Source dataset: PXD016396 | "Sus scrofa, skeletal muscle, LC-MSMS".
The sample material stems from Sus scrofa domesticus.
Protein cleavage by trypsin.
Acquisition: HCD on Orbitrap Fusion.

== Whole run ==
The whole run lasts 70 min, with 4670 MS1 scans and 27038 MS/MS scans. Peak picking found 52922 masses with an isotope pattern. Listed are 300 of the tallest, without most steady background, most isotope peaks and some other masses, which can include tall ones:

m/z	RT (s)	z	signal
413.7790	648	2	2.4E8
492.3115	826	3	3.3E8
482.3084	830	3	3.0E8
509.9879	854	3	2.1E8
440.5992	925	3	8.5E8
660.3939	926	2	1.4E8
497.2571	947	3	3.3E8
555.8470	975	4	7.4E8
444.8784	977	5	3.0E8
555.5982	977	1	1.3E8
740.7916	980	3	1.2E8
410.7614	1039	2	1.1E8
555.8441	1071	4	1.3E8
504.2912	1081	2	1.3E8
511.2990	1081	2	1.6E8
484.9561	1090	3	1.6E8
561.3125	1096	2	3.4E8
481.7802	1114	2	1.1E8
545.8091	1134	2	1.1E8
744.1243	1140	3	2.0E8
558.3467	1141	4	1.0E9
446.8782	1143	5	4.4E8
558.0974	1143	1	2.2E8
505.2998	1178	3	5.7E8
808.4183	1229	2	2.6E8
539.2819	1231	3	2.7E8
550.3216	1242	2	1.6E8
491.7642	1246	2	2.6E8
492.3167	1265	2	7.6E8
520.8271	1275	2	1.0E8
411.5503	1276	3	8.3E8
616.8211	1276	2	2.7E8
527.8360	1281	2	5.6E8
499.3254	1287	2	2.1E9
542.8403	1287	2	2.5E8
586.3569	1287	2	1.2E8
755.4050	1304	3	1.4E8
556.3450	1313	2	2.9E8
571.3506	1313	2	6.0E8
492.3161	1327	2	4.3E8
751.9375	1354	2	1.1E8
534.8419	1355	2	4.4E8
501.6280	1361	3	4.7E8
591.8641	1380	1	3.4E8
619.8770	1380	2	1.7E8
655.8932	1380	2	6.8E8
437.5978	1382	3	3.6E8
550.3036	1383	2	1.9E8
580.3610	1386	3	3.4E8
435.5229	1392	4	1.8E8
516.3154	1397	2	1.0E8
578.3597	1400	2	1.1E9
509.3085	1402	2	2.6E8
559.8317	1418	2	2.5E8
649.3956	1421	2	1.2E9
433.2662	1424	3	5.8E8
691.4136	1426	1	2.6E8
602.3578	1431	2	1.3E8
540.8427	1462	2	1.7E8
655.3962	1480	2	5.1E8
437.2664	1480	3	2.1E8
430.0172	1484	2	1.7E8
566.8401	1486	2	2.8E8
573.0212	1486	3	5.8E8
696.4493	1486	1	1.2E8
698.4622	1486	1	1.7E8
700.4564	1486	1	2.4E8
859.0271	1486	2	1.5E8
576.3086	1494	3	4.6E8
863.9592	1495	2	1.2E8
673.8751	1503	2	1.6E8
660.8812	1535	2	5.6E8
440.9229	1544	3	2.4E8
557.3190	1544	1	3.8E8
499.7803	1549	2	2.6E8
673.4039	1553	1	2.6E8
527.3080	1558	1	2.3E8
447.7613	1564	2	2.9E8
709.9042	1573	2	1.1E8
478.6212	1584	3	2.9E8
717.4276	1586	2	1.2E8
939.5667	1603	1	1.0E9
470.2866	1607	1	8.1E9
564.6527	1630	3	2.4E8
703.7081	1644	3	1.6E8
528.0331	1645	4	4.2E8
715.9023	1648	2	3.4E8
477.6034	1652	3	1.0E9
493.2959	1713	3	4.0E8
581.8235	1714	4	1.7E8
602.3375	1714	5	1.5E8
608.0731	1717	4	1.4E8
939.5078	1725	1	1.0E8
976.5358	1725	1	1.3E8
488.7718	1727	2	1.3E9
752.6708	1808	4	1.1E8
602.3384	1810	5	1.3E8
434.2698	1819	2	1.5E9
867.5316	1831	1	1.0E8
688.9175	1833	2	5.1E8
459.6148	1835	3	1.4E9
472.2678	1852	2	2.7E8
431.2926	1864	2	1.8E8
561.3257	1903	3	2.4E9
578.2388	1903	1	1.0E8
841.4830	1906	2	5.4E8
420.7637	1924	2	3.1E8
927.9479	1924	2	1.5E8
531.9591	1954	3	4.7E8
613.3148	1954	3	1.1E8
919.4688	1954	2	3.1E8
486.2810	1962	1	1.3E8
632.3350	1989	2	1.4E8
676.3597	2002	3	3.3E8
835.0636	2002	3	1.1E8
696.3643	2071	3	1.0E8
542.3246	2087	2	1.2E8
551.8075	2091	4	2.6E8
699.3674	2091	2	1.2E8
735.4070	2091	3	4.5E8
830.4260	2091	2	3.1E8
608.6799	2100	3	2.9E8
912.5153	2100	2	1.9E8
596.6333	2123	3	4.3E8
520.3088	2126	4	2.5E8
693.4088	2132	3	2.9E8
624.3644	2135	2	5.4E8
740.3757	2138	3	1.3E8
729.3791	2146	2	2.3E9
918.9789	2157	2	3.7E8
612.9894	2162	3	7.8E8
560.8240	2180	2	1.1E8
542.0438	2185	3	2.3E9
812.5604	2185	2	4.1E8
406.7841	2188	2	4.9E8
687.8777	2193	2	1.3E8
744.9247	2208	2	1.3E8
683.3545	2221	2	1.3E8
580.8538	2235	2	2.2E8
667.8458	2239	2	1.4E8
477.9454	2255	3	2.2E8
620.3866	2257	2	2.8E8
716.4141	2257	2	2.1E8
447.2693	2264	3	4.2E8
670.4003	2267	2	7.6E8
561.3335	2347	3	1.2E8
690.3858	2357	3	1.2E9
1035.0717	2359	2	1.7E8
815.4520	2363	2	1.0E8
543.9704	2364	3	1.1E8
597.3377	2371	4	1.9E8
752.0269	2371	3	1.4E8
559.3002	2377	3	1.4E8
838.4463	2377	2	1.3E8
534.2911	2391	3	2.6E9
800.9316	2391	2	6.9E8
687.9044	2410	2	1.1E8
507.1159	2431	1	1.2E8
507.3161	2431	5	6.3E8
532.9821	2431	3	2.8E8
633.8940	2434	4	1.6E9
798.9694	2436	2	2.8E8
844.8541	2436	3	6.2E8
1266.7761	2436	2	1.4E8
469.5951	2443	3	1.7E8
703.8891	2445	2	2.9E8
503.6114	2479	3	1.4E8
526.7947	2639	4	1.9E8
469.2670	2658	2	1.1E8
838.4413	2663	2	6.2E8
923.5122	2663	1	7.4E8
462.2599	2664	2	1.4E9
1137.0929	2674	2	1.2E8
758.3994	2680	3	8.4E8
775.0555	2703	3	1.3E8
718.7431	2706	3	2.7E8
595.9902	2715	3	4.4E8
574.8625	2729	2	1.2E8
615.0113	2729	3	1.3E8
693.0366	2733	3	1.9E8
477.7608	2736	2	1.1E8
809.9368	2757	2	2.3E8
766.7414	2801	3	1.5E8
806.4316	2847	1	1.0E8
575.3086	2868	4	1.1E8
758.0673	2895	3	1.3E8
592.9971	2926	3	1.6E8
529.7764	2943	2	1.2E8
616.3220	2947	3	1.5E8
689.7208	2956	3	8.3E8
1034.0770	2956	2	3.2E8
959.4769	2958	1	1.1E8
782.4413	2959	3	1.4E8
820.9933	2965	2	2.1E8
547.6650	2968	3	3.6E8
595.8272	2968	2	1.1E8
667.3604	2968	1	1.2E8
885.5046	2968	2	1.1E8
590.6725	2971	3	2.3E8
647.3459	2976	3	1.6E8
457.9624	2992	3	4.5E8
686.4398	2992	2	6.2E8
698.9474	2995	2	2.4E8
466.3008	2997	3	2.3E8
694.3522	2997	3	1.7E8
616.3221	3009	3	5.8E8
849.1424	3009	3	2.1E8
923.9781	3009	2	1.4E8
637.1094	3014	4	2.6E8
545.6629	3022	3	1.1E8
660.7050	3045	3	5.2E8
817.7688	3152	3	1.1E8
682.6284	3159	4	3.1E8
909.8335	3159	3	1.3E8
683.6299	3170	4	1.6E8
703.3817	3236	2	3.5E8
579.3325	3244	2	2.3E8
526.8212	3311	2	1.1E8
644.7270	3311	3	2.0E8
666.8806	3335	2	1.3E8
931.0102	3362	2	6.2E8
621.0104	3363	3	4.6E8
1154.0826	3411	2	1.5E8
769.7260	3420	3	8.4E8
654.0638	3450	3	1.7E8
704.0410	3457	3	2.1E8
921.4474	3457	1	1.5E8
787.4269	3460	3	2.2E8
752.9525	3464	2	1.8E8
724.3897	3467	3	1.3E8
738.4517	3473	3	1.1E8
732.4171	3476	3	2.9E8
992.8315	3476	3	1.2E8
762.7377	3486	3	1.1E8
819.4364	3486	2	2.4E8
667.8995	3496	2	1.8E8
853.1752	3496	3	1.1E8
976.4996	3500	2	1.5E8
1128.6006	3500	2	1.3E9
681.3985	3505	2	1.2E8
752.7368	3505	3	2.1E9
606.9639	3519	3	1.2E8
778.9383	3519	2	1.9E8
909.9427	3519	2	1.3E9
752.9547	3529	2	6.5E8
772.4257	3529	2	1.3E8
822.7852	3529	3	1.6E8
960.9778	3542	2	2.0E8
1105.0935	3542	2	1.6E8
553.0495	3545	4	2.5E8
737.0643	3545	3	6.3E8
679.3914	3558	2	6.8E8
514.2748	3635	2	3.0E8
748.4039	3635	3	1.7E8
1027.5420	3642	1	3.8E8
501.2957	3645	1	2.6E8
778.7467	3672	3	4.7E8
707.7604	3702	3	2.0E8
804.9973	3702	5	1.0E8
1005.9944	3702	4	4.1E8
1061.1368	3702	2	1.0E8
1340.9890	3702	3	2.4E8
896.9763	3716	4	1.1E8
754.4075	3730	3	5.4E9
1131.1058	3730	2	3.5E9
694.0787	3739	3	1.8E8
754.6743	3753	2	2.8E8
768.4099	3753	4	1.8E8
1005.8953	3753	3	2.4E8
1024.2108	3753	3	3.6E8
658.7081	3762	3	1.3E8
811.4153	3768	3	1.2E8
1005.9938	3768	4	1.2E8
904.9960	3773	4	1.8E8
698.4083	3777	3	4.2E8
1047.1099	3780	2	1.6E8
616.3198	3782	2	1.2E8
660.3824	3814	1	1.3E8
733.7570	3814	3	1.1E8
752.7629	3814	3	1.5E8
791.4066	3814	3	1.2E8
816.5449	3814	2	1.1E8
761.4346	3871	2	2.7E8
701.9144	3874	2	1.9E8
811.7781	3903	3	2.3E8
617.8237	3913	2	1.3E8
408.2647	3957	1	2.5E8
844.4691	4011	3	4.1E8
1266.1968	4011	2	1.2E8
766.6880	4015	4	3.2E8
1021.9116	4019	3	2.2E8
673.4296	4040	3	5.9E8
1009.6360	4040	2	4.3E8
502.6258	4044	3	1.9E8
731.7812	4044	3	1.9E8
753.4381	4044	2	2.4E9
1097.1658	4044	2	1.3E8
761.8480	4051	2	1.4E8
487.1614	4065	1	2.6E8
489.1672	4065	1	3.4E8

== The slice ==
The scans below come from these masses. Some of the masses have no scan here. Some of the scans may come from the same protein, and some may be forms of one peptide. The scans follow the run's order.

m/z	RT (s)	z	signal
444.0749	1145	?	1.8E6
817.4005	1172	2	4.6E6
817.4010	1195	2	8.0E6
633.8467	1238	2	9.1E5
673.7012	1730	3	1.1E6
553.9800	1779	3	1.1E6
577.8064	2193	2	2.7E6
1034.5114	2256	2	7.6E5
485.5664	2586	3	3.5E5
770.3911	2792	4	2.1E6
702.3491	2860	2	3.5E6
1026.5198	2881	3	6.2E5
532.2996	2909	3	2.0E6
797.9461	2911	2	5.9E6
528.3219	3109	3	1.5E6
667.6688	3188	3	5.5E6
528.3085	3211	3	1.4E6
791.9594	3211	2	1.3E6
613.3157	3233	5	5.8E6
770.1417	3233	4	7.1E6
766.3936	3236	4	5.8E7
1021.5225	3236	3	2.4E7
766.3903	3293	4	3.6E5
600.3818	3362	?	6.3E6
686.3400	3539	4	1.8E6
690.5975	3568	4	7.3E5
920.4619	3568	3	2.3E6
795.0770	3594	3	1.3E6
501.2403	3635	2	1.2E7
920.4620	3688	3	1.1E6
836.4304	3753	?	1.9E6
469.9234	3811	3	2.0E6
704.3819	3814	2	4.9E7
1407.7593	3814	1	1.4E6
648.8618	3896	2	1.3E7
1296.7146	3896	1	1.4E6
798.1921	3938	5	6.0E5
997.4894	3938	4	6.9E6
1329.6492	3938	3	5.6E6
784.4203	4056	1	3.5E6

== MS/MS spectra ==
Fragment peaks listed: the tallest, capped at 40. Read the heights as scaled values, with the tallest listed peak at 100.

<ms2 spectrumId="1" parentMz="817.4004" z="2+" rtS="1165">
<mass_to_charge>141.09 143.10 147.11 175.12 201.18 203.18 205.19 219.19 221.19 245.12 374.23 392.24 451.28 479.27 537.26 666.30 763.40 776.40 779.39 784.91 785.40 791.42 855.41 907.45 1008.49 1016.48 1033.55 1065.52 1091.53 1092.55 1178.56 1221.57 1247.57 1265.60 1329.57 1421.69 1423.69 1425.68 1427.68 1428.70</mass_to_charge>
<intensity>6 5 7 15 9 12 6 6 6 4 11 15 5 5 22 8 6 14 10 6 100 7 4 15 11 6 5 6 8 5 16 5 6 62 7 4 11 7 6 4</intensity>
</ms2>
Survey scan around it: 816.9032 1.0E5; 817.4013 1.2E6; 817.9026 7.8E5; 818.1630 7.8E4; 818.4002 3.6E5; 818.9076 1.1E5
Interpretation: (itraq8)-SSM(ox)TQLESSTSR
ID confidence: confident
Matched peaks:
y1	175.12
y5	537.26
y6	666.30
y7	779.39
y8	907.45
y9	1008.49
b1	392.24
b2	479.27
b5	855.41
y2-NH3	245.12
y10-CH4SO	1091.53
y11-CH4SO	1178.56
b5-CH4SO	791.42
b7-CH4SO	1033.55
a2	451.28
p-CH4SO^2+	785.40

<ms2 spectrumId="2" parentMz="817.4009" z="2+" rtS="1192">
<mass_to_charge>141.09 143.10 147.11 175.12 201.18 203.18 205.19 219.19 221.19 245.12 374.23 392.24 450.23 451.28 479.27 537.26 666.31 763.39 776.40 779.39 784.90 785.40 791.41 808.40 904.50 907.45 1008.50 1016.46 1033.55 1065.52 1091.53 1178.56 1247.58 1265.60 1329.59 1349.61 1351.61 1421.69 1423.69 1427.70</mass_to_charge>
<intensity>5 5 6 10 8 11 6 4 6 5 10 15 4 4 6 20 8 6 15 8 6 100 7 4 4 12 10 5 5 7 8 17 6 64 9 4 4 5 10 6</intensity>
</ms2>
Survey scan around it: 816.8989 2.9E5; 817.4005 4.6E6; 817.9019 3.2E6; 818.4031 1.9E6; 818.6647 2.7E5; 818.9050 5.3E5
The same precursor as scan 1 and at about the same time. Recurring here: that scan's b2, y1, y5, y6, y7, y8 and y9.
Interpretation: (itraq8)-SSM(ox)TQLESSTSR
ID confidence: confident
Matched peaks:
y1	175.12
y4	450.23
y5	537.26
y6	666.31
y7	779.39
y8	907.45
y9	1008.50
b2	479.27
y2-NH3	245.12
y10-CH4SO	1091.53
y11-CH4SO	1178.56
b6-CH4SO	904.50
b7-CH4SO	1033.55
a2	451.28
p-CH4SO^2+	785.40
p-H2O^2+	808.40

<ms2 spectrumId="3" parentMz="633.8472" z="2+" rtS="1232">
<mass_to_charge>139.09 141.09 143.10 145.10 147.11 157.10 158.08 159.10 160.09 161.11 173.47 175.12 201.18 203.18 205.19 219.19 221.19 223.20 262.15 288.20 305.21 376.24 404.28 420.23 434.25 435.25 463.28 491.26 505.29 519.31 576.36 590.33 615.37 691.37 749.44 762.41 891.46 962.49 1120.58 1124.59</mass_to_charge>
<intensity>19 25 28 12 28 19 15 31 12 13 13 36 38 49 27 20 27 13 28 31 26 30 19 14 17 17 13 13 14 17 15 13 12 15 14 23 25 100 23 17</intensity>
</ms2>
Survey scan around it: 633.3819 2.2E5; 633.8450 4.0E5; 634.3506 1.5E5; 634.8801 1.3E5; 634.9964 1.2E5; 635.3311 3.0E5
Interpretation: (itraq8)-AEATVASTGR
ID confidence: confident
Matched peaks:
y1	175.12
y4	420.23
y5	491.26
y6	590.33
y7	691.37
y8	762.41
y9	891.46
b1	376.24
b2	505.29

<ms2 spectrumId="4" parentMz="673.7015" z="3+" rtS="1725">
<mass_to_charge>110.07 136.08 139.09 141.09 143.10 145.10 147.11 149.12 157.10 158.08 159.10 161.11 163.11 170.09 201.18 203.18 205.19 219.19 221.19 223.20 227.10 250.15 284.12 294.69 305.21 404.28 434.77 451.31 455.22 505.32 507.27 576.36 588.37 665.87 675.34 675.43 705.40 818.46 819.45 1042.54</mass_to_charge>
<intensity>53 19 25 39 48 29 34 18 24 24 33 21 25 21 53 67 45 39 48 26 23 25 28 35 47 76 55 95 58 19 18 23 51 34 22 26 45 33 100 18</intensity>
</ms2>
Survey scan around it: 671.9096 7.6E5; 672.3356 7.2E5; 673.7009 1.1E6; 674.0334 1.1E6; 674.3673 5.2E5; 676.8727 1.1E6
Interpretation: (itraq8)-VTAENPEGVTEHK(itraq8)
ID confidence: confident
Matched peaks:
y1	451.31
y2	588.37
y2^2+	294.69
y4	818.46
b1	404.28
b2	505.32
b3	576.36
b4	705.40
b5	819.45
int(PEG)	284.12
imm. H	110.07

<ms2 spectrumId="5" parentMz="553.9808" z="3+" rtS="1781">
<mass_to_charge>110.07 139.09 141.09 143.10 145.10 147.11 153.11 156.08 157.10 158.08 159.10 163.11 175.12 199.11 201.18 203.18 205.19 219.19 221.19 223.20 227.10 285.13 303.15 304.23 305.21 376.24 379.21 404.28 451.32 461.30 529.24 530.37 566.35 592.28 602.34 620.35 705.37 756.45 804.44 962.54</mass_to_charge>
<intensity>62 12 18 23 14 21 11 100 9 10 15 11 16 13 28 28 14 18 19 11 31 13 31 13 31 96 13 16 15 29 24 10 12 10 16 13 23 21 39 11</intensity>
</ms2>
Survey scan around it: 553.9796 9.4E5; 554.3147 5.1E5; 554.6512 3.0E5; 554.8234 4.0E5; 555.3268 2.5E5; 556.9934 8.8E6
Interpretation: (itraq8)-APEPK(itraq8)PEFH
ID confidence: confident
Matched peaks:
y1	156.08
y2	303.15
y4	529.24
b1	376.24
b3	602.34
b5^2+	566.35
y2-H2O	285.13
int(PEPK(itraq8))	756.45
imm. H	110.07

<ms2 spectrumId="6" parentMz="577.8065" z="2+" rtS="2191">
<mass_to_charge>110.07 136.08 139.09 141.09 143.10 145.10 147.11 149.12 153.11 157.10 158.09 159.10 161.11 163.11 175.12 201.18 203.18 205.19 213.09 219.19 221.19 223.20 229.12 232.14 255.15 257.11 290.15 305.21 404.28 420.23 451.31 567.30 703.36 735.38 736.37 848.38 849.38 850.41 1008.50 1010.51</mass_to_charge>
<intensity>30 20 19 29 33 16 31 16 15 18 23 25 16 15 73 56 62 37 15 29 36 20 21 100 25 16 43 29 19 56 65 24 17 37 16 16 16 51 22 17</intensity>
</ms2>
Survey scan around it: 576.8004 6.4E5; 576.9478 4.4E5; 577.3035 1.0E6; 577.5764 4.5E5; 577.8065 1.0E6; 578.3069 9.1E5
Interpretation: (itraq8)-DFLQDGR
ID confidence: fairly confident
Matched peaks:
y1	175.12
y2	232.14
y6	735.38
b2	567.30
y1-NH3	158.09

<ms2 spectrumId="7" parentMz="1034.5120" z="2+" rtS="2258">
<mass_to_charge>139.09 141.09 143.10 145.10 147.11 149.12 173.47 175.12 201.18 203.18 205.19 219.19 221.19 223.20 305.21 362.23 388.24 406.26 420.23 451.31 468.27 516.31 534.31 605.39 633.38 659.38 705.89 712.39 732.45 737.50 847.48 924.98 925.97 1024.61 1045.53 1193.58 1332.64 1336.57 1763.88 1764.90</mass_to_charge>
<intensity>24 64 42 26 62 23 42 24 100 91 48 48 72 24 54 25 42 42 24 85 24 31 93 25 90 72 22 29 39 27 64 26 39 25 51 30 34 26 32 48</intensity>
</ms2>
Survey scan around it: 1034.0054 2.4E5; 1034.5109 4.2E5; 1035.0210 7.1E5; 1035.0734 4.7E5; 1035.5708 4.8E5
Interpretation: (itraq8)-TQVVDC(cam)GEYTC(cam)K(itraq8)
ID confidence: confident
Matched peaks:
y1	451.31
y3	712.39
y8	1336.57
b1	406.26
b2	534.31
b3	633.38
b4	732.45
b5	847.48
b8	1193.58
b2-H2O	516.31
a3	605.39
whole tag	305.21

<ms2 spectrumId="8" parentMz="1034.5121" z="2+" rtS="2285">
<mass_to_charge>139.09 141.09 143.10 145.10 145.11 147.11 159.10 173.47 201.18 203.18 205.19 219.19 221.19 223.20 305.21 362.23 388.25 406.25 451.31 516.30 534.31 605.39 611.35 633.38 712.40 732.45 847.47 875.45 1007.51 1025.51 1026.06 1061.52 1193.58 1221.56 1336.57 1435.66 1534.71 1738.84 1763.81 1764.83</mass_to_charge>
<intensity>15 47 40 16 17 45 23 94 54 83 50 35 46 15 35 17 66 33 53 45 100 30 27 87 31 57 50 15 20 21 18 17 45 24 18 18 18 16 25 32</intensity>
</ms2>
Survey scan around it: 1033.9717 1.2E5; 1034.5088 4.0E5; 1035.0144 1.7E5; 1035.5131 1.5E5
Same precursor as scan 7 and at about the same time. Recurring here: that scan's b2, b3, b4, b5, b8, y1, y3 and y8.
Interpretation: (itraq8)-TQVVDC(cam)GEYTC(cam)K(itraq8)
ID confidence: confident
Matched peaks:
y1	451.31
y2	611.35
y3	712.40
y4	875.45
y6	1061.52
y7	1221.56
y8	1336.57
y9	1435.66
y10	1534.71
b1	406.25
b2	534.31
b3	633.38
b4	732.45
b5	847.47
b6	1007.51
b8	1193.58
b2-H2O	516.30
a3	605.39
p-H2O^2+	1025.51

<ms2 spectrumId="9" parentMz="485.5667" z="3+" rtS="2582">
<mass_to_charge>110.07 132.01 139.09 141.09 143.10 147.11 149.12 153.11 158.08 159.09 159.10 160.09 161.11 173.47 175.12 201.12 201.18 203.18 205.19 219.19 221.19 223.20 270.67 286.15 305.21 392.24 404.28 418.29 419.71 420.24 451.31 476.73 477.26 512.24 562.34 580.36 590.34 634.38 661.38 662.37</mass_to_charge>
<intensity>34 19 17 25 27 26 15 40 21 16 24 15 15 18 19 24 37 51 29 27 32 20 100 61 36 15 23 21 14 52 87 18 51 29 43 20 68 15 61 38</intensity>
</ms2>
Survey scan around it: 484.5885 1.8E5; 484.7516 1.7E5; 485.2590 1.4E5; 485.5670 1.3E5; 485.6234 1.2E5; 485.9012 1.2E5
Interpretation: no confident match

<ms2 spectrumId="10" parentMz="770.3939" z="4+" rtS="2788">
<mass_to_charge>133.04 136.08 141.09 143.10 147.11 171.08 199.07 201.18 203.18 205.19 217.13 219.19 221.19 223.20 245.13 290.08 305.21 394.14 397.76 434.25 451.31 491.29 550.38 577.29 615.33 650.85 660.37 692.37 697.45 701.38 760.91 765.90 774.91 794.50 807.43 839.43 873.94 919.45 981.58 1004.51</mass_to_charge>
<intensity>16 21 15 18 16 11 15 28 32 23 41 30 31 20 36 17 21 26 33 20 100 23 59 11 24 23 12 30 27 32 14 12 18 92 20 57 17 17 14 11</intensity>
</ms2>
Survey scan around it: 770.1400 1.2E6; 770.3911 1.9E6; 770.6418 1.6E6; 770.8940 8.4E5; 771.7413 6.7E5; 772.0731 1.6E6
Interpretation: (itraq8)-EK(itraq8)DTM(ox)ATFEC(cam)ETSEPFVK(itraq8) as its M+1 isotope
ID confidence: confident
Matched peaks:
y1	451.31
y2	550.38
y3	697.45
y4	794.50
y4^2+	397.76
b3	981.58
b3^2+	491.29
b5^2+	615.33
b6^2+	650.85
b7^2+	701.38
b8^2+	774.91
b9^2+	839.43
b10^2+	919.45
b7-H2O^2+	692.37
b8-H2O^2+	765.90
int(PF-CO)	217.13
int(PF)	245.13
int(EC(cam))	290.08
imm. C(cam)	133.04

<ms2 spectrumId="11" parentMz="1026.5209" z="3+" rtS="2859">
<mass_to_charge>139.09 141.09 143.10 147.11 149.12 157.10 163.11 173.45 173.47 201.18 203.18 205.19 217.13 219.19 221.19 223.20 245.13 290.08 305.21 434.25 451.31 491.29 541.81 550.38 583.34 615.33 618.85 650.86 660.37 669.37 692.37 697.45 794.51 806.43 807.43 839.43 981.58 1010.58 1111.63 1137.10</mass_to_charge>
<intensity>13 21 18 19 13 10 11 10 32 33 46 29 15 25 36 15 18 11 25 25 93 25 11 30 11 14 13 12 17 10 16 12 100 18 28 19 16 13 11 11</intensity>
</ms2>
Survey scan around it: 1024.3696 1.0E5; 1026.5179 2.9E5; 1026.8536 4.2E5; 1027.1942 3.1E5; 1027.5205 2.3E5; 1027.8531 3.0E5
Interpretation: (itraq8)-EK(itraq8)DTM(ox)ATFEC(cam)ETSEPFVK(itraq8)
ID confidence: confident
Matched peaks:
y1	451.31
y2	550.38
y3	697.45
y4	794.51
y6	1010.58
y7	1111.63
b1	434.25
b3	981.58
b3^2+	491.29
b4^2+	541.81
b5^2+	615.33
b6^2+	650.86
b9^2+	839.43
b7-H2O^2+	692.37
int(PF-CO)	217.13
int(PF)	245.13
int(EC(cam))	290.08

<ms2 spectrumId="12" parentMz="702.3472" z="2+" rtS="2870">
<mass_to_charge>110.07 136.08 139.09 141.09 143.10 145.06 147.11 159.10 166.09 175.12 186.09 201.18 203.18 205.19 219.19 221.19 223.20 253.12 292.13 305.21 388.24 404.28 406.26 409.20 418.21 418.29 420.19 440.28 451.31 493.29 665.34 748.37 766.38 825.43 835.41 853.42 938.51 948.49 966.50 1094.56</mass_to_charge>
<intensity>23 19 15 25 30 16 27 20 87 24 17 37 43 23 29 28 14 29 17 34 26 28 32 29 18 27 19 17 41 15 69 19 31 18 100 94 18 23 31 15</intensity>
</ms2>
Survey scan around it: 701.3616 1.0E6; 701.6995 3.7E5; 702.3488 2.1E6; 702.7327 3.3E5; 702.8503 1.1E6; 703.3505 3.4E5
Interpretation: (itraq8)-TSGDTSLQGSF
ID confidence: confident
Matched peaks:
y1	166.09
y2	253.12
b1	406.26
b2	493.29
b4	665.34
b5	766.38
b6	853.42
b7	966.50
b8	1094.56
y3-H2O	292.13
y4-H2O	420.19
b5-H2O	748.37
b6-H2O	835.41
b7-H2O	948.49
a6	825.43
a7	938.51
int(SG)	145.06
int(QG)	186.09

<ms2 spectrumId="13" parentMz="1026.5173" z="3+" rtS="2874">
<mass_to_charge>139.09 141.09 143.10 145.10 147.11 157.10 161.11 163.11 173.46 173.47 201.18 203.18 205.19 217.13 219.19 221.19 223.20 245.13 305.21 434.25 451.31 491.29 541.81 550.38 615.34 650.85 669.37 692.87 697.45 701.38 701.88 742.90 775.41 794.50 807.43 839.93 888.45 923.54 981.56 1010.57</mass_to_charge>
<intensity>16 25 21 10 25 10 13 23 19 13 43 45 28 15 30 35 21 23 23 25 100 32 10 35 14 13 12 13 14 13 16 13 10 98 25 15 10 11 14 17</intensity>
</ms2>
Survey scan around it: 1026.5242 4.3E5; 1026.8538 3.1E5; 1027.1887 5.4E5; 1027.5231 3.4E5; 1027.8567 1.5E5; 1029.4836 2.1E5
Same precursor as scan 11 and at about the same time. The peaks in common include that scan's b4^2+, b5^2+, b6^2+, y1, y2, y3, y4 and y6.
Interpretation: (itraq8)-EK(itraq8)DTM(ox)ATFEC(cam)ETSEPFVK(itraq8)
ID confidence: confident
Matched peaks:
y1	451.31
y2	550.38
y3	697.45
y4	794.50
y5	923.54
y6	1010.57
b1	434.25
b3	981.56
b3^2+	491.29
b4^2+	541.81
b5^2+	615.34
b6^2+	650.85
b7^2+	701.38
b7-NH3^2+	692.87
int(PF-CO)	217.13
int(PF)	245.13
whole tag	305.21
b7^2+ isotope	701.88

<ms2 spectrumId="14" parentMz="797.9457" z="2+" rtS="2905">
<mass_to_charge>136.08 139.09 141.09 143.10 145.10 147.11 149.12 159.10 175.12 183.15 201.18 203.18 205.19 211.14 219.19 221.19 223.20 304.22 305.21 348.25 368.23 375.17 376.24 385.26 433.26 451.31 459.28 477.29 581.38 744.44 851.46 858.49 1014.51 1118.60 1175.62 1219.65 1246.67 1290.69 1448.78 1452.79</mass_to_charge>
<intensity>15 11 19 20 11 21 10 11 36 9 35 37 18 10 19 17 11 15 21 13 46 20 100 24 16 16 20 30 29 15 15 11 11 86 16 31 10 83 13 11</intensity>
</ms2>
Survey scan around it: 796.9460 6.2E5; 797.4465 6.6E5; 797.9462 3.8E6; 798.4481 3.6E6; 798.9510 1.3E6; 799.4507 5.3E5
Interpretation: (itraq8)-ATPYNYPVPLR
ID confidence: confident
Matched peaks:
y1	175.12
y3	385.26
y5	581.38
y6	744.44
y7	858.49
y9	1118.60
y10	1219.65
b1	376.24
b2	477.29
b5	851.46
b6	1014.51
y3-NH3	368.23
b2-H2O	459.28
int(PL-CO)	183.15
int(PL)	211.14
int(PYN)	375.17
imm. Y	136.08

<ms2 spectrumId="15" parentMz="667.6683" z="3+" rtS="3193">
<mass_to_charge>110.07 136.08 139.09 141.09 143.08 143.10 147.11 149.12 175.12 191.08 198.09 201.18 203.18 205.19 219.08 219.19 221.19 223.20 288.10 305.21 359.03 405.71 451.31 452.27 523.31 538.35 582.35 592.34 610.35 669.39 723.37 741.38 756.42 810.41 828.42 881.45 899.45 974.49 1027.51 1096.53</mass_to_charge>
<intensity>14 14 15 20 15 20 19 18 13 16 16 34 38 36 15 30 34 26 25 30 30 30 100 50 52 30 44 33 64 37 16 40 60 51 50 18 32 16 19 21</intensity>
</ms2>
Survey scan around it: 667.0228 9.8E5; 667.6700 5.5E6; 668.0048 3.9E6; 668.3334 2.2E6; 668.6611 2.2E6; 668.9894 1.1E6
Interpretation: (itraq8)-FASMSAQSMSSMK(itraq8)
ID confidence: confident
Matched peaks:
y1	451.31
y2	582.35
y3	669.39
y4	756.42
y6	974.49
b2	523.31
b3	610.35
b4	741.38
b5	828.42
b6	899.45
b7	1027.51
b3-H2O	592.34
b4-H2O	723.37
b5-H2O	810.41
b6-H2O	881.45
b8-H2O	1096.53
int(SM-CO)	191.08
int(SM)	219.08

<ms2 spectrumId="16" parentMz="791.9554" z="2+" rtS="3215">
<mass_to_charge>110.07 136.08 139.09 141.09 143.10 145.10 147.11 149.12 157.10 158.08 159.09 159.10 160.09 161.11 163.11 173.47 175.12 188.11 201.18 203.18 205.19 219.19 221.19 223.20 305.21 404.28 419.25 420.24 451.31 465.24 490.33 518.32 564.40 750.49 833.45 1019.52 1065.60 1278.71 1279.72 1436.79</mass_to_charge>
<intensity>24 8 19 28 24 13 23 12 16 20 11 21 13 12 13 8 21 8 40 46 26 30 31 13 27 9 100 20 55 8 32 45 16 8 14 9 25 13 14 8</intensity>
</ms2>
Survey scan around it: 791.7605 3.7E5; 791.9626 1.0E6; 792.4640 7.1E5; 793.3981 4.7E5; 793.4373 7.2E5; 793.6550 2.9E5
Interpretation: (itraq8)-NVPSMWLK(itraq8)
ID confidence: confident
Matched peaks:
y1	451.31
y2	564.40
y3	750.49
y6	1065.60
b1	419.25
b2	518.32
b5	833.45
b6	1019.52
a2	490.33
imm. W	159.09

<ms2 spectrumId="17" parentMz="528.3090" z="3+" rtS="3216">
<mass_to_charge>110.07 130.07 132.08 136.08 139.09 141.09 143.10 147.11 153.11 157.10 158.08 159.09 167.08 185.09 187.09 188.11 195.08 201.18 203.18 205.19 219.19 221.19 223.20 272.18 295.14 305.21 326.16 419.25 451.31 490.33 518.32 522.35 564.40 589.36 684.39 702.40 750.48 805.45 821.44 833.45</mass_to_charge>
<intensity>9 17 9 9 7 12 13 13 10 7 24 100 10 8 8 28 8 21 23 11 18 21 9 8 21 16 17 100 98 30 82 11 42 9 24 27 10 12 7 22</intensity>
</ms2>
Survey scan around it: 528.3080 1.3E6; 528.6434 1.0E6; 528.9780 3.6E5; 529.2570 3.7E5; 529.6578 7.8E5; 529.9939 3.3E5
The same neutral mass as scan 16, in a different charge state and at about the same time. The peaks in common include that scan's b1, b2, b5, y1, y2 and y3.
Interpretation: (itraq8)-NVPSMWLK(itraq8)
ID confidence: confident
Matched peaks:
y1	451.31
y2	564.40
y3	750.48
b1	419.25
b2	518.32
b4	702.40
b5	833.45
b4-H2O	684.39
a2	490.33
a5	805.45
imm. W	159.09

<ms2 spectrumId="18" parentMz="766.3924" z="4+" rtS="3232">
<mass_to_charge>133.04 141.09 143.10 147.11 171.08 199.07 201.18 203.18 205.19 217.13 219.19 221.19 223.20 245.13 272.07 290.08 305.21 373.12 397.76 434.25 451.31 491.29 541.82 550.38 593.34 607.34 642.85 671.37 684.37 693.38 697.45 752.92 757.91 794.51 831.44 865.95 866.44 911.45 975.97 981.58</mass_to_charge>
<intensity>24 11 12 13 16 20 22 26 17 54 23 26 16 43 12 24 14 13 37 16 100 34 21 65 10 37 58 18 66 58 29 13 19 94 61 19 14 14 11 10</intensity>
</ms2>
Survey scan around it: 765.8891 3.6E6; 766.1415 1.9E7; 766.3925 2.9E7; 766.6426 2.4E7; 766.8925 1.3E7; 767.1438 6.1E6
Interpretation: (itraq8)-EK(itraq8)DTMATFEC(cam)ETSEPFVK(itraq8) as its M+1 isotope
ID confidence: confident
Matched peaks:
y1	451.31
y2	550.38
y3	697.45
y4	794.51
y4^2+	397.76
b1	434.25
b3	981.58
b3^2+	491.29
b4^2+	541.82
b5^2+	607.34
b6^2+	642.85
b7^2+	693.38
b9^2+	831.44
b10^2+	911.45
b11^2+	975.97
b7-H2O^2+	684.37
b8-H2O^2+	757.91
int(PF-CO)	217.13
int(PF)	245.13
int(EC(cam)-H2O)	272.07
int(EC(cam))	290.08
imm. C(cam)	133.04

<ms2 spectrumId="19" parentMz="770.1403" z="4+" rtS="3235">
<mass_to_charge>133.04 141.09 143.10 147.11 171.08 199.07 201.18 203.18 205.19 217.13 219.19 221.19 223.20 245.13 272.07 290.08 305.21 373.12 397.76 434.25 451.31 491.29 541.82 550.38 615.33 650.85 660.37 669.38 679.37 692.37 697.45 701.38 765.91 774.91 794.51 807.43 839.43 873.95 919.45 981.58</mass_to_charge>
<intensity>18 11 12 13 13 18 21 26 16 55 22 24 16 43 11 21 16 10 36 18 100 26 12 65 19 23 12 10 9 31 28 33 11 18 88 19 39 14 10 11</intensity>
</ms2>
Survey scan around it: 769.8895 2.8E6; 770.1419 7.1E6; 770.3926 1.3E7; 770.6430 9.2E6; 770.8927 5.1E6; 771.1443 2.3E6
The same neutral mass as scan 13, in a different charge state, but 6 min later. The peaks in common include scan 13's b4^2+, b5^2+, b6^2+, b7^2+, y1, y2, y3 and y4.
Interpretation: (itraq8)-EK(itraq8)DTM(ox)ATFEC(cam)ETSEPFVK(itraq8)
ID confidence: confident
Matched peaks:
y1	451.31
y2	550.38
y3	697.45
y4	794.51
y4^2+	397.76
b1	434.25
b3	981.58
b3^2+	491.29
b4^2+	541.82
b5^2+	615.33
b6^2+	650.85
b7^2+	701.38
b8^2+	774.91
b9^2+	839.43
b10^2+	919.45
b7-H2O^2+	692.37
b8-H2O^2+	765.91
int(PF-CO)	217.13
int(PF)	245.13
int(EC(cam)-H2O)	272.07
int(EC(cam))	290.08
imm. C(cam)	133.04

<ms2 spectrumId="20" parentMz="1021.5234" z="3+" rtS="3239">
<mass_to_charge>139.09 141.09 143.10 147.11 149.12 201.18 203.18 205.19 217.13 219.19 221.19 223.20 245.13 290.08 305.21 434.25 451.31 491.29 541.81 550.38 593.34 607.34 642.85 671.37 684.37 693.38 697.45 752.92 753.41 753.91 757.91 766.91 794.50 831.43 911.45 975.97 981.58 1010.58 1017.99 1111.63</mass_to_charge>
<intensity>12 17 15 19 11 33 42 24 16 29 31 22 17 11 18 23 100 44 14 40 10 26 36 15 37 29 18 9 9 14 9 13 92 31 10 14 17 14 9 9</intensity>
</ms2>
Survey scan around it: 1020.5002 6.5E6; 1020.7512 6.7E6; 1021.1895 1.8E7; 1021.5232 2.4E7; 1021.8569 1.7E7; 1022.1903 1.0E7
Interpretation: (itraq8)-EK(itraq8)DTMATFEC(cam)ETSEPFVK(itraq8) as its M+1 isotope
ID confidence: confident
Matched peaks:
y1	451.31
y2	550.38
y3	697.45
y4	794.50
y6	1010.58
y7	1111.63
b1	434.25
b3	981.58
b3^2+	491.29
b4^2+	541.81
b5^2+	607.34
b6^2+	642.85
b7^2+	693.38
b8^2+	766.91
b9^2+	831.43
b10^2+	911.45
b11^2+	975.97
b7-H2O^2+	684.37
b8-H2O^2+	757.91
b12-NH3^2+	1017.99
int(PF-CO)	217.13
int(PF)	245.13
int(EC(cam))	290.08

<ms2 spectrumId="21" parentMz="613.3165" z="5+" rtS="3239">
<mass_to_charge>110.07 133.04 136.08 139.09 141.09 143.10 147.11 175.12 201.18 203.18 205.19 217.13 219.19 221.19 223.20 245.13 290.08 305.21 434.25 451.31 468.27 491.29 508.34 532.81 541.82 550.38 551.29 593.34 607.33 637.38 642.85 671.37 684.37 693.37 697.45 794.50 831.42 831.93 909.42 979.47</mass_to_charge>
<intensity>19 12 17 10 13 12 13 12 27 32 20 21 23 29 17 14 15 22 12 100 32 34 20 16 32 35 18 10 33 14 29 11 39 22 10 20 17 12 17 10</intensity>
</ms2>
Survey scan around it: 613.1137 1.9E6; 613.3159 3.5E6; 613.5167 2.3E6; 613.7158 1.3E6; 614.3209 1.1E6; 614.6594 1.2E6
Interpretation: (itraq8)-EK(itraq8)DTMATFEC(cam)ETSEPFVK(itraq8) as its M+1 isotope
ID confidence: confident
Matched peaks:
y1	451.31
y2	550.38
y3	697.45
y4	794.50
b1	434.25
b3^2+	491.29
b4^2+	541.82
b5^2+	607.33
b6^2+	642.85
b7^2+	693.37
b4-H2O^2+	532.81
b7-H2O^2+	684.37
int(PF-CO)	217.13
int(PF)	245.13
int(EC(cam))	290.08
imm. C(cam)	133.04

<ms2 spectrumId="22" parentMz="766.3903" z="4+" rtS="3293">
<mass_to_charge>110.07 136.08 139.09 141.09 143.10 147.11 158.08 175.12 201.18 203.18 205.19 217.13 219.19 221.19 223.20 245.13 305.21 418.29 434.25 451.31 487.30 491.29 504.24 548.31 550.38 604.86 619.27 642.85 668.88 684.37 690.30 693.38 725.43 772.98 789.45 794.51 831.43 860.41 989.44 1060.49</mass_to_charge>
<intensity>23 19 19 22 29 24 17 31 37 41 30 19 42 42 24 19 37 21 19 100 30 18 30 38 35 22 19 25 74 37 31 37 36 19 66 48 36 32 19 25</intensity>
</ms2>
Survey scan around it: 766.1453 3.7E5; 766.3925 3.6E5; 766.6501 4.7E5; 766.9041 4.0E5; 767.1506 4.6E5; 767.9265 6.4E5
Interpretation: (itraq8)-EK(itraq8)DTMATFEC(cam)ETSEPFVK(itraq8) as its M+1 isotope
ID confidence: fairly confident
Matched peaks:
y1	451.31
y2	550.38
y4	794.51
b1	434.25
b3^2+	491.29
b6^2+	642.85
b7^2+	693.38
b9^2+	831.43
b7-H2O^2+	684.37

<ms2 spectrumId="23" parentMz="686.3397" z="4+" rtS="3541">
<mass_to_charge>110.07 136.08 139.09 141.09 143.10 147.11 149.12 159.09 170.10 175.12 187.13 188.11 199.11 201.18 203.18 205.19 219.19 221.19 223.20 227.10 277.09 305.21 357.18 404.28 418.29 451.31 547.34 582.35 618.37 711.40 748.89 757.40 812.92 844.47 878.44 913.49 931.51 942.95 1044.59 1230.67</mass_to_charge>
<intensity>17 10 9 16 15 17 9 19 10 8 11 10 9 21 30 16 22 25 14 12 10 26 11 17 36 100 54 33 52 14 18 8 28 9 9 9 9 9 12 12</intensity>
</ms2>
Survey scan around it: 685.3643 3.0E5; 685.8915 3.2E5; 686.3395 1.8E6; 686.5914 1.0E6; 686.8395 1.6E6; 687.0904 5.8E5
Interpretation: (itraq8)-LEAPESIWHEQMEM(ox)EMK(itraq8)
ID confidence: fairly confident
Matched peaks:
y1	451.31
y2	582.35
y3	711.40
b1	418.29
b2	547.34
b3	618.37
b5	844.47
b6	931.51
b7	1044.59
b8	1230.67
b10^2+	748.89
b11^2+	812.92
b12^2+	878.44
b13^2+	942.95
b6-H2O	913.49
int(PE-CO)	199.11
int(PE)	227.10
int(EM(ox))	277.09
imm. H	110.07
imm. W	159.09

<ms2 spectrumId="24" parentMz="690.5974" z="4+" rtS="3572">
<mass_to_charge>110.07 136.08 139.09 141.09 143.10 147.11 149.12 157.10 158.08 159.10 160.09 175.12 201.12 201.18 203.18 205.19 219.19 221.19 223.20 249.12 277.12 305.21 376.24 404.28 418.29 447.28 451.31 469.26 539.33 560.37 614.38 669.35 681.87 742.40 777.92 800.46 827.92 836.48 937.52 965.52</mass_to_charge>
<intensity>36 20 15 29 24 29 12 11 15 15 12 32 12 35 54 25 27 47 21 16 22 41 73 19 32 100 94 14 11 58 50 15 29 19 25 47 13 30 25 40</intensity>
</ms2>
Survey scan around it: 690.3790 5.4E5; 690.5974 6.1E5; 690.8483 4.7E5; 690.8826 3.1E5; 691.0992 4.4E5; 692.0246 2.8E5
Interpretation: (itraq8)-AAIEFEVNEDDVDAHWYK(itraq8)
ID confidence: confident
Matched peaks:
y1	451.31
y2	614.38
y3	800.46
y4	937.52
y4^2+	469.26
y8^2+	669.35
b1	376.24
b2	447.28
b3	560.37
b5	836.48
b6	965.52
int(EF-CO)	249.12
int(EF)	277.12
imm. H	110.07
imm. Y	136.08

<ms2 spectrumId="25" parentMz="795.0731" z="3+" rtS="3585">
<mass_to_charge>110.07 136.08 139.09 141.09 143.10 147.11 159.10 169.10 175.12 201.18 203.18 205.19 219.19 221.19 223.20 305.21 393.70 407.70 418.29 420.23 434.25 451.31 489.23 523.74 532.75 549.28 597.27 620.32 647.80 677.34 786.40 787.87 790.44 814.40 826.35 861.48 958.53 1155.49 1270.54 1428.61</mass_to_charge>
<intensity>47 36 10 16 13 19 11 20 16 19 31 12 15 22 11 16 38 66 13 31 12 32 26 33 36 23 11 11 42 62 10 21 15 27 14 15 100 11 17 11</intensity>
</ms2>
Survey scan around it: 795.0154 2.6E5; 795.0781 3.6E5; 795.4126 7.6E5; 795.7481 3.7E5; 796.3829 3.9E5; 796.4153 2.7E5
Interpretation: (itraq8)-EDAGHYSFTIPALGLSTSGR
ID confidence: confident
Matched peaks:
y1	175.12
y8	790.44
y9	861.48
y10	958.53
b1	434.25
b2	549.28
b3	620.32
b4	677.34
b5	814.40
b5^2+	407.70
b6^2+	489.23
b7^2+	532.75
b7-H2O^2+	523.74
b8-H2O^2+	597.27
b9-H2O^2+	647.80
a5	786.40
int(PA)	169.10
imm. H	110.07
imm. Y	136.08

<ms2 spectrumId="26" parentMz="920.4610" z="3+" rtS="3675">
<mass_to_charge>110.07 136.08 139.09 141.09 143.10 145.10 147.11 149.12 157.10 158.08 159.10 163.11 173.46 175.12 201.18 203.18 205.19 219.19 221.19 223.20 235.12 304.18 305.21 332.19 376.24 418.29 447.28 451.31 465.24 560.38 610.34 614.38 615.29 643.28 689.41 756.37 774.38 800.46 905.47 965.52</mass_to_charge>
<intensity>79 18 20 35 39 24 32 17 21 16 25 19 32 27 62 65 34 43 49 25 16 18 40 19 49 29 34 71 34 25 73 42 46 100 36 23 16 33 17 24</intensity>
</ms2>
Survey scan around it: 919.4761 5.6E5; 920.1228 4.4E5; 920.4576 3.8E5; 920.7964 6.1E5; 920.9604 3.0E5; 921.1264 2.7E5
The same neutral mass as scan 24, in a different charge state, but 2 min later. Recurring here: scan 24's b1, b2, b3, b6, y1, y2 and y3.
Interpretation: (itraq8)-AAIEFEVNEDDVDAHWYK(itraq8)
ID confidence: fairly confident
Matched peaks:
y1	451.31
y2	614.38
y3	800.46
b1	376.24
b2	447.28
b3	560.38
b4	689.41
b6	965.52
imm. H	110.07
imm. Y	136.08
whole tag	305.21

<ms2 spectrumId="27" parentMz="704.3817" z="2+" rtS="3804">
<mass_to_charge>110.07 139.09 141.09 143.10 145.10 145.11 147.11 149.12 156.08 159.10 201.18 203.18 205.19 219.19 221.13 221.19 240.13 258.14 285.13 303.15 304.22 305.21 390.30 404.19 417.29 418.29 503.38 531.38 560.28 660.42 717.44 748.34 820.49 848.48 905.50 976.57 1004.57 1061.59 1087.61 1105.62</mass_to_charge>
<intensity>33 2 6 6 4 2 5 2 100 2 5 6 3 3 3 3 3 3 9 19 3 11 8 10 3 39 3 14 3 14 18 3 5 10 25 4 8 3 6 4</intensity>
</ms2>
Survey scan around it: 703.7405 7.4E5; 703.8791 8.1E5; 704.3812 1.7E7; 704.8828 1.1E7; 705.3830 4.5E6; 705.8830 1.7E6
Interpretation: (itraq8)-ILEGMGVTFH
ID confidence: confident
Matched peaks:
y1	156.08
y2	303.15
y3	404.19
y5	560.28
y7	748.34
b1	418.29
b2	531.38
b3	660.42
b4	717.44
b5	848.48
b6	905.50
b7	1004.57
b8	1105.62
y2-H2O	285.13
b8-H2O	1087.61
a1	390.30
a2	503.38
a5	820.49
a7	976.57
int(GVT-H2O)	240.13
int(GVT)	258.14
imm. H	110.07

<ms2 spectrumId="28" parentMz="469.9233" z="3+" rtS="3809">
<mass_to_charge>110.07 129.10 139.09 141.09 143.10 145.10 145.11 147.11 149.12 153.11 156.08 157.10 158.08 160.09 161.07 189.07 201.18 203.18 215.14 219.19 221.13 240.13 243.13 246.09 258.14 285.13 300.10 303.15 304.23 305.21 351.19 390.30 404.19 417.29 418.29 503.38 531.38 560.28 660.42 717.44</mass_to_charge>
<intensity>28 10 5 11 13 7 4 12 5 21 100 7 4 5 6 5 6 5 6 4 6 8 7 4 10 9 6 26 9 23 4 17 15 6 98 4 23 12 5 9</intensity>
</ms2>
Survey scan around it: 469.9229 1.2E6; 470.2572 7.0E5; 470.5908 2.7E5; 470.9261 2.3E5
The same neutral mass as scan 27, in a different charge state and at about the same time. The peaks in common include that scan's b1, b2, b3, b4, y1, y2, y3 and y5.
Interpretation: (itraq8)-ILEGMGVTFH
ID confidence: confident
Matched peaks:
y1	156.08
y2	303.15
y3	404.19
y5	560.28
b1	418.29
b2	531.38
b3	660.42
b4	717.44
y2-H2O	285.13
a1	390.30
a2	503.38
int(GV-CO)	129.10
int(GV)	157.10
int(GM-CO)	161.07
int(GM)	189.07
int(LE-CO)	215.14
int(GVT-H2O)	240.13
int(LE)	243.13
int(GMG)	246.09
int(GVT)	258.14
imm. H	110.07

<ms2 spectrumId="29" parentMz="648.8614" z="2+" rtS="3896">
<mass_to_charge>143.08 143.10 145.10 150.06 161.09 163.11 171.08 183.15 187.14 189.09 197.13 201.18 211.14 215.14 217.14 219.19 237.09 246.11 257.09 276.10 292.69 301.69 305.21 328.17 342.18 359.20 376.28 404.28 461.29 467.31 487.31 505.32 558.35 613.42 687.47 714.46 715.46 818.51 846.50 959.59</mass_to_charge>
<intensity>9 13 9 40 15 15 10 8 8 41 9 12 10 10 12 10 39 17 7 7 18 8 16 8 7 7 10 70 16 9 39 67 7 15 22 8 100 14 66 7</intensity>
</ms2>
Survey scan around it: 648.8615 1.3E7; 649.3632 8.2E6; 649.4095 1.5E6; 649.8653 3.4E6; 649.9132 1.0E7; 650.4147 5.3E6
Interpretation: (itraq8)-VTPIMITSM
ID confidence: confident
Matched peaks:
y1	150.06
y2	237.09
b1	404.28
b2	505.32
b4	715.46
b5	846.50
b6	959.59
b2-H2O	487.31
a1	376.28
a4	687.47
a5	818.51
int(PI-CO)	183.15
int(IT-CO)	187.14
int(IT-H2O)	197.13
int(PI)	211.14
int(IT)	215.14
int(PIM)	342.18

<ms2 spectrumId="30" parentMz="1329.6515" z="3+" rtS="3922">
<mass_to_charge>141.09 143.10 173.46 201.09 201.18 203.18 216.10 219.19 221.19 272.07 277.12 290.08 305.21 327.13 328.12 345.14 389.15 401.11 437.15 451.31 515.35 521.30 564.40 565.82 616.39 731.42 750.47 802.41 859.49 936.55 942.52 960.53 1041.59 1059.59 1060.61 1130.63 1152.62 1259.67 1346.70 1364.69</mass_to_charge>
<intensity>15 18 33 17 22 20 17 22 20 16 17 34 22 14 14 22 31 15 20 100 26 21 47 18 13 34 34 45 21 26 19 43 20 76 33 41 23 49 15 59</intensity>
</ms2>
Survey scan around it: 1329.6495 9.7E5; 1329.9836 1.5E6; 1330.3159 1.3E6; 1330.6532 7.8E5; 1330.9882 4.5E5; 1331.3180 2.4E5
Interpretation: (itraq8)-PLTDQTVAESQEAVFEC(cam)EVANPDSEGEWLK(itraq8)
ID confidence: confident
Matched peaks:
y1	451.31
y2	564.40
y3	750.47
y5	936.55
y7	1152.62
y9	1364.69
b2	515.35
b3	616.39
b4	731.42
b5	859.49
b6	960.53
b7	1059.59
b8	1130.63
b9	1259.67
b10	1346.70
b6-H2O	942.52
b7-H2O	1041.59
int(AE)	201.09
int(SQ)	216.10
int(EC(cam)-H2O)	272.07
int(FE)	277.12
int(EC(cam))	290.08
int(TDQ)	345.14
int(C(cam)EV)	389.15
int(FEC(cam))	437.15

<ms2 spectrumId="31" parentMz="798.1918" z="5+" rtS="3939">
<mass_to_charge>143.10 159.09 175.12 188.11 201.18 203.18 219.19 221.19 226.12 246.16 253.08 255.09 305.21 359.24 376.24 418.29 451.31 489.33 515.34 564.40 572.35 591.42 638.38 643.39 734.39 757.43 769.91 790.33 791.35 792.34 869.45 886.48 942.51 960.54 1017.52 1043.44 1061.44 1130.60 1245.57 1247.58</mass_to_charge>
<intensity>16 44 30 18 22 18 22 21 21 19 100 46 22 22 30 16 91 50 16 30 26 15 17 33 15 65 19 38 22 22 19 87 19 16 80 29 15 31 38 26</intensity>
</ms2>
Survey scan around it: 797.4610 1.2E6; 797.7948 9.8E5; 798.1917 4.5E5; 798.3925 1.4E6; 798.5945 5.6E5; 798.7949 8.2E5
Same neutral mass as scan 30, in a different charge state and at about the same time. Shared peaks include that scan's b2, b6, y1 and y2.
Interpretation: (itraq8)-PLTDQTVAESQEAVFEC(cam)EVANPDSEGEWLK(itraq8)
ID confidence: tentative
Matched peaks:
y1	451.31
y2	564.40
b2	515.34
b6	960.54
b6-H2O	942.51
imm. W	159.09

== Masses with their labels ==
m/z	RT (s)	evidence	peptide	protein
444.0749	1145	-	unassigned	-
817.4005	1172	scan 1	(itraq8)-SSM(ox)TQLESSTSR	Titin (A0A8D0VAN1)
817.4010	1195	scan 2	(itraq8)-SSM(ox)TQLESSTSR	Titin (A0A8D0VAN1)
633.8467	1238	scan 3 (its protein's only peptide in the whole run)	(itraq8)-AEATVASTGR	Synaptosomal-associated protein 29 (A0A4X1UYS3) (rests on one peptide)
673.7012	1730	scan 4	(itraq8)-VTAENPEGVTEHK(itraq8)	Titin (A0A8D0VAN1)
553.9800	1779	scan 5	(itraq8)-APEPK(itraq8)PEFH	Titin (A0A8D0VAN1)
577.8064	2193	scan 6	(itraq8)-DFLQDGR	Titin (A0A8D0VAN1)
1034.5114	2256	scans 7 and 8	(itraq8)-TQVVDC(cam)GEYTC(cam)K(itraq8)	Titin (A0A8D0VAN1)
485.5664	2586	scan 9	unassigned	-
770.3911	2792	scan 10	(itraq8)-EK(itraq8)DTM(ox)ATFEC(cam)ETSEPFVK(itraq8) as its M+1 isotope	Titin (A0A8D0VAN1)
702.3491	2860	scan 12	(itraq8)-TSGDTSLQGSF	Titin (A0A8D0VAN1)
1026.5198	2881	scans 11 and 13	(itraq8)-EK(itraq8)DTM(ox)ATFEC(cam)ETSEPFVK(itraq8)	Titin (A0A8D0VAN1)
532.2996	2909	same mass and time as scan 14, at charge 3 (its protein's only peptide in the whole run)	(itraq8)-ATPYNYPVPLR	NDUFA3 (rests on one peptide)
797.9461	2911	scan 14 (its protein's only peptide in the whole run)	(itraq8)-ATPYNYPVPLR	NDUFA3 (rests on one peptide)
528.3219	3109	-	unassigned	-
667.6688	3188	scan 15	(itraq8)-FASMSAQSMSSMK(itraq8)	Titin (A0A8D0VAN1)
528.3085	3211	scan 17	(itraq8)-NVPSMWLK(itraq8)	Titin (A0A8D0VAN1)
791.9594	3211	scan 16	(itraq8)-NVPSMWLK(itraq8)	Titin (A0A8D0VAN1)
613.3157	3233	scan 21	(itraq8)-EK(itraq8)DTMATFEC(cam)ETSEPFVK(itraq8) as its M+1 isotope	Titin (A0A8D0VAN1)
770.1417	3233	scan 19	(itraq8)-EK(itraq8)DTM(ox)ATFEC(cam)ETSEPFVK(itraq8)	Titin (A0A8D0VAN1)
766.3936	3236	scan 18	(itraq8)-EK(itraq8)DTMATFEC(cam)ETSEPFVK(itraq8) as its M+1 isotope	Titin (A0A8D0VAN1)
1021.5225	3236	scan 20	(itraq8)-EK(itraq8)DTMATFEC(cam)ETSEPFVK(itraq8) as its M+1 isotope	Titin (A0A8D0VAN1)
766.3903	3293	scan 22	(itraq8)-EK(itraq8)DTMATFEC(cam)ETSEPFVK(itraq8) as its M+1 isotope	Titin (A0A8D0VAN1)
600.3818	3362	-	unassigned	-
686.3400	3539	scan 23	(itraq8)-LEAPESIWHEQMEM(ox)EMK(itraq8)	Titin (A0A8D0VAN1)
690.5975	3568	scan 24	(itraq8)-AAIEFEVNEDDVDAHWYK(itraq8)	Titin (A0A8D0VAN1)
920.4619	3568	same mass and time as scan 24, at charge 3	(itraq8)-AAIEFEVNEDDVDAHWYK(itraq8)	Titin (A0A8D0VAN1)
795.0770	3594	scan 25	(itraq8)-EDAGHYSFTIPALGLSTSGR	Titin (A0A8D0VAN1)
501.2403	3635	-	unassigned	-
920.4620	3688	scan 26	(itraq8)-AAIEFEVNEDDVDAHWYK(itraq8)	Titin (A0A8D0VAN1)
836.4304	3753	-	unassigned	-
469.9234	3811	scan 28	(itraq8)-ILEGMGVTFH	Titin (A0A8D0VAN1)
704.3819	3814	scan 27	(itraq8)-ILEGMGVTFH	Titin (A0A8D0VAN1)
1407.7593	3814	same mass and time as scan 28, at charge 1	(itraq8)-ILEGMGVTFH	Titin (A0A8D0VAN1)
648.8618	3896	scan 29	(itraq8)-VTPIMITSM	Titin (A0A8D0VAN1)
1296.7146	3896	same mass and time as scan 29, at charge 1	(itraq8)-VTPIMITSM	Titin (A0A8D0VAN1)
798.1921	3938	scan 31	(itraq8)-PLTDQTVAESQEAVFEC(cam)EVANPDSEGEWLK(itraq8) (uncertain)	Titin (A0A8D0VAN1), if the peptide is right
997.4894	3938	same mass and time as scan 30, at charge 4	(itraq8)-PLTDQTVAESQEAVFEC(cam)EVANPDSEGEWLK(itraq8)	Titin (A0A8D0VAN1)
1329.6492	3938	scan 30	(itraq8)-PLTDQTVAESQEAVFEC(cam)EVANPDSEGEWLK(itraq8)	Titin (A0A8D0VAN1)
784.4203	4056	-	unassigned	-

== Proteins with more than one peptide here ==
- Scans 1, 2, 4, 5, 6, 7, 8, 10, 11, 12, 13, 15, 16, 17, 18, 19, 20, 21, 22, 23, 24, 25, 26, 27, 28, 29 and 30: 15 peptides of Titin (A0A8D0VAN1). These scans cover residues 1246-1255, 1284-1290, 1851-1863, 1881-1889, 2126-2143, 2359-2378, 2564-2593, 2848-2855, 2905-2913, 3103-3120, 3372-3388, 4367-4378, 26712-26722, 26754-26766 and 26781-26792 of its 26898 residues. Scan 31 may belong here too.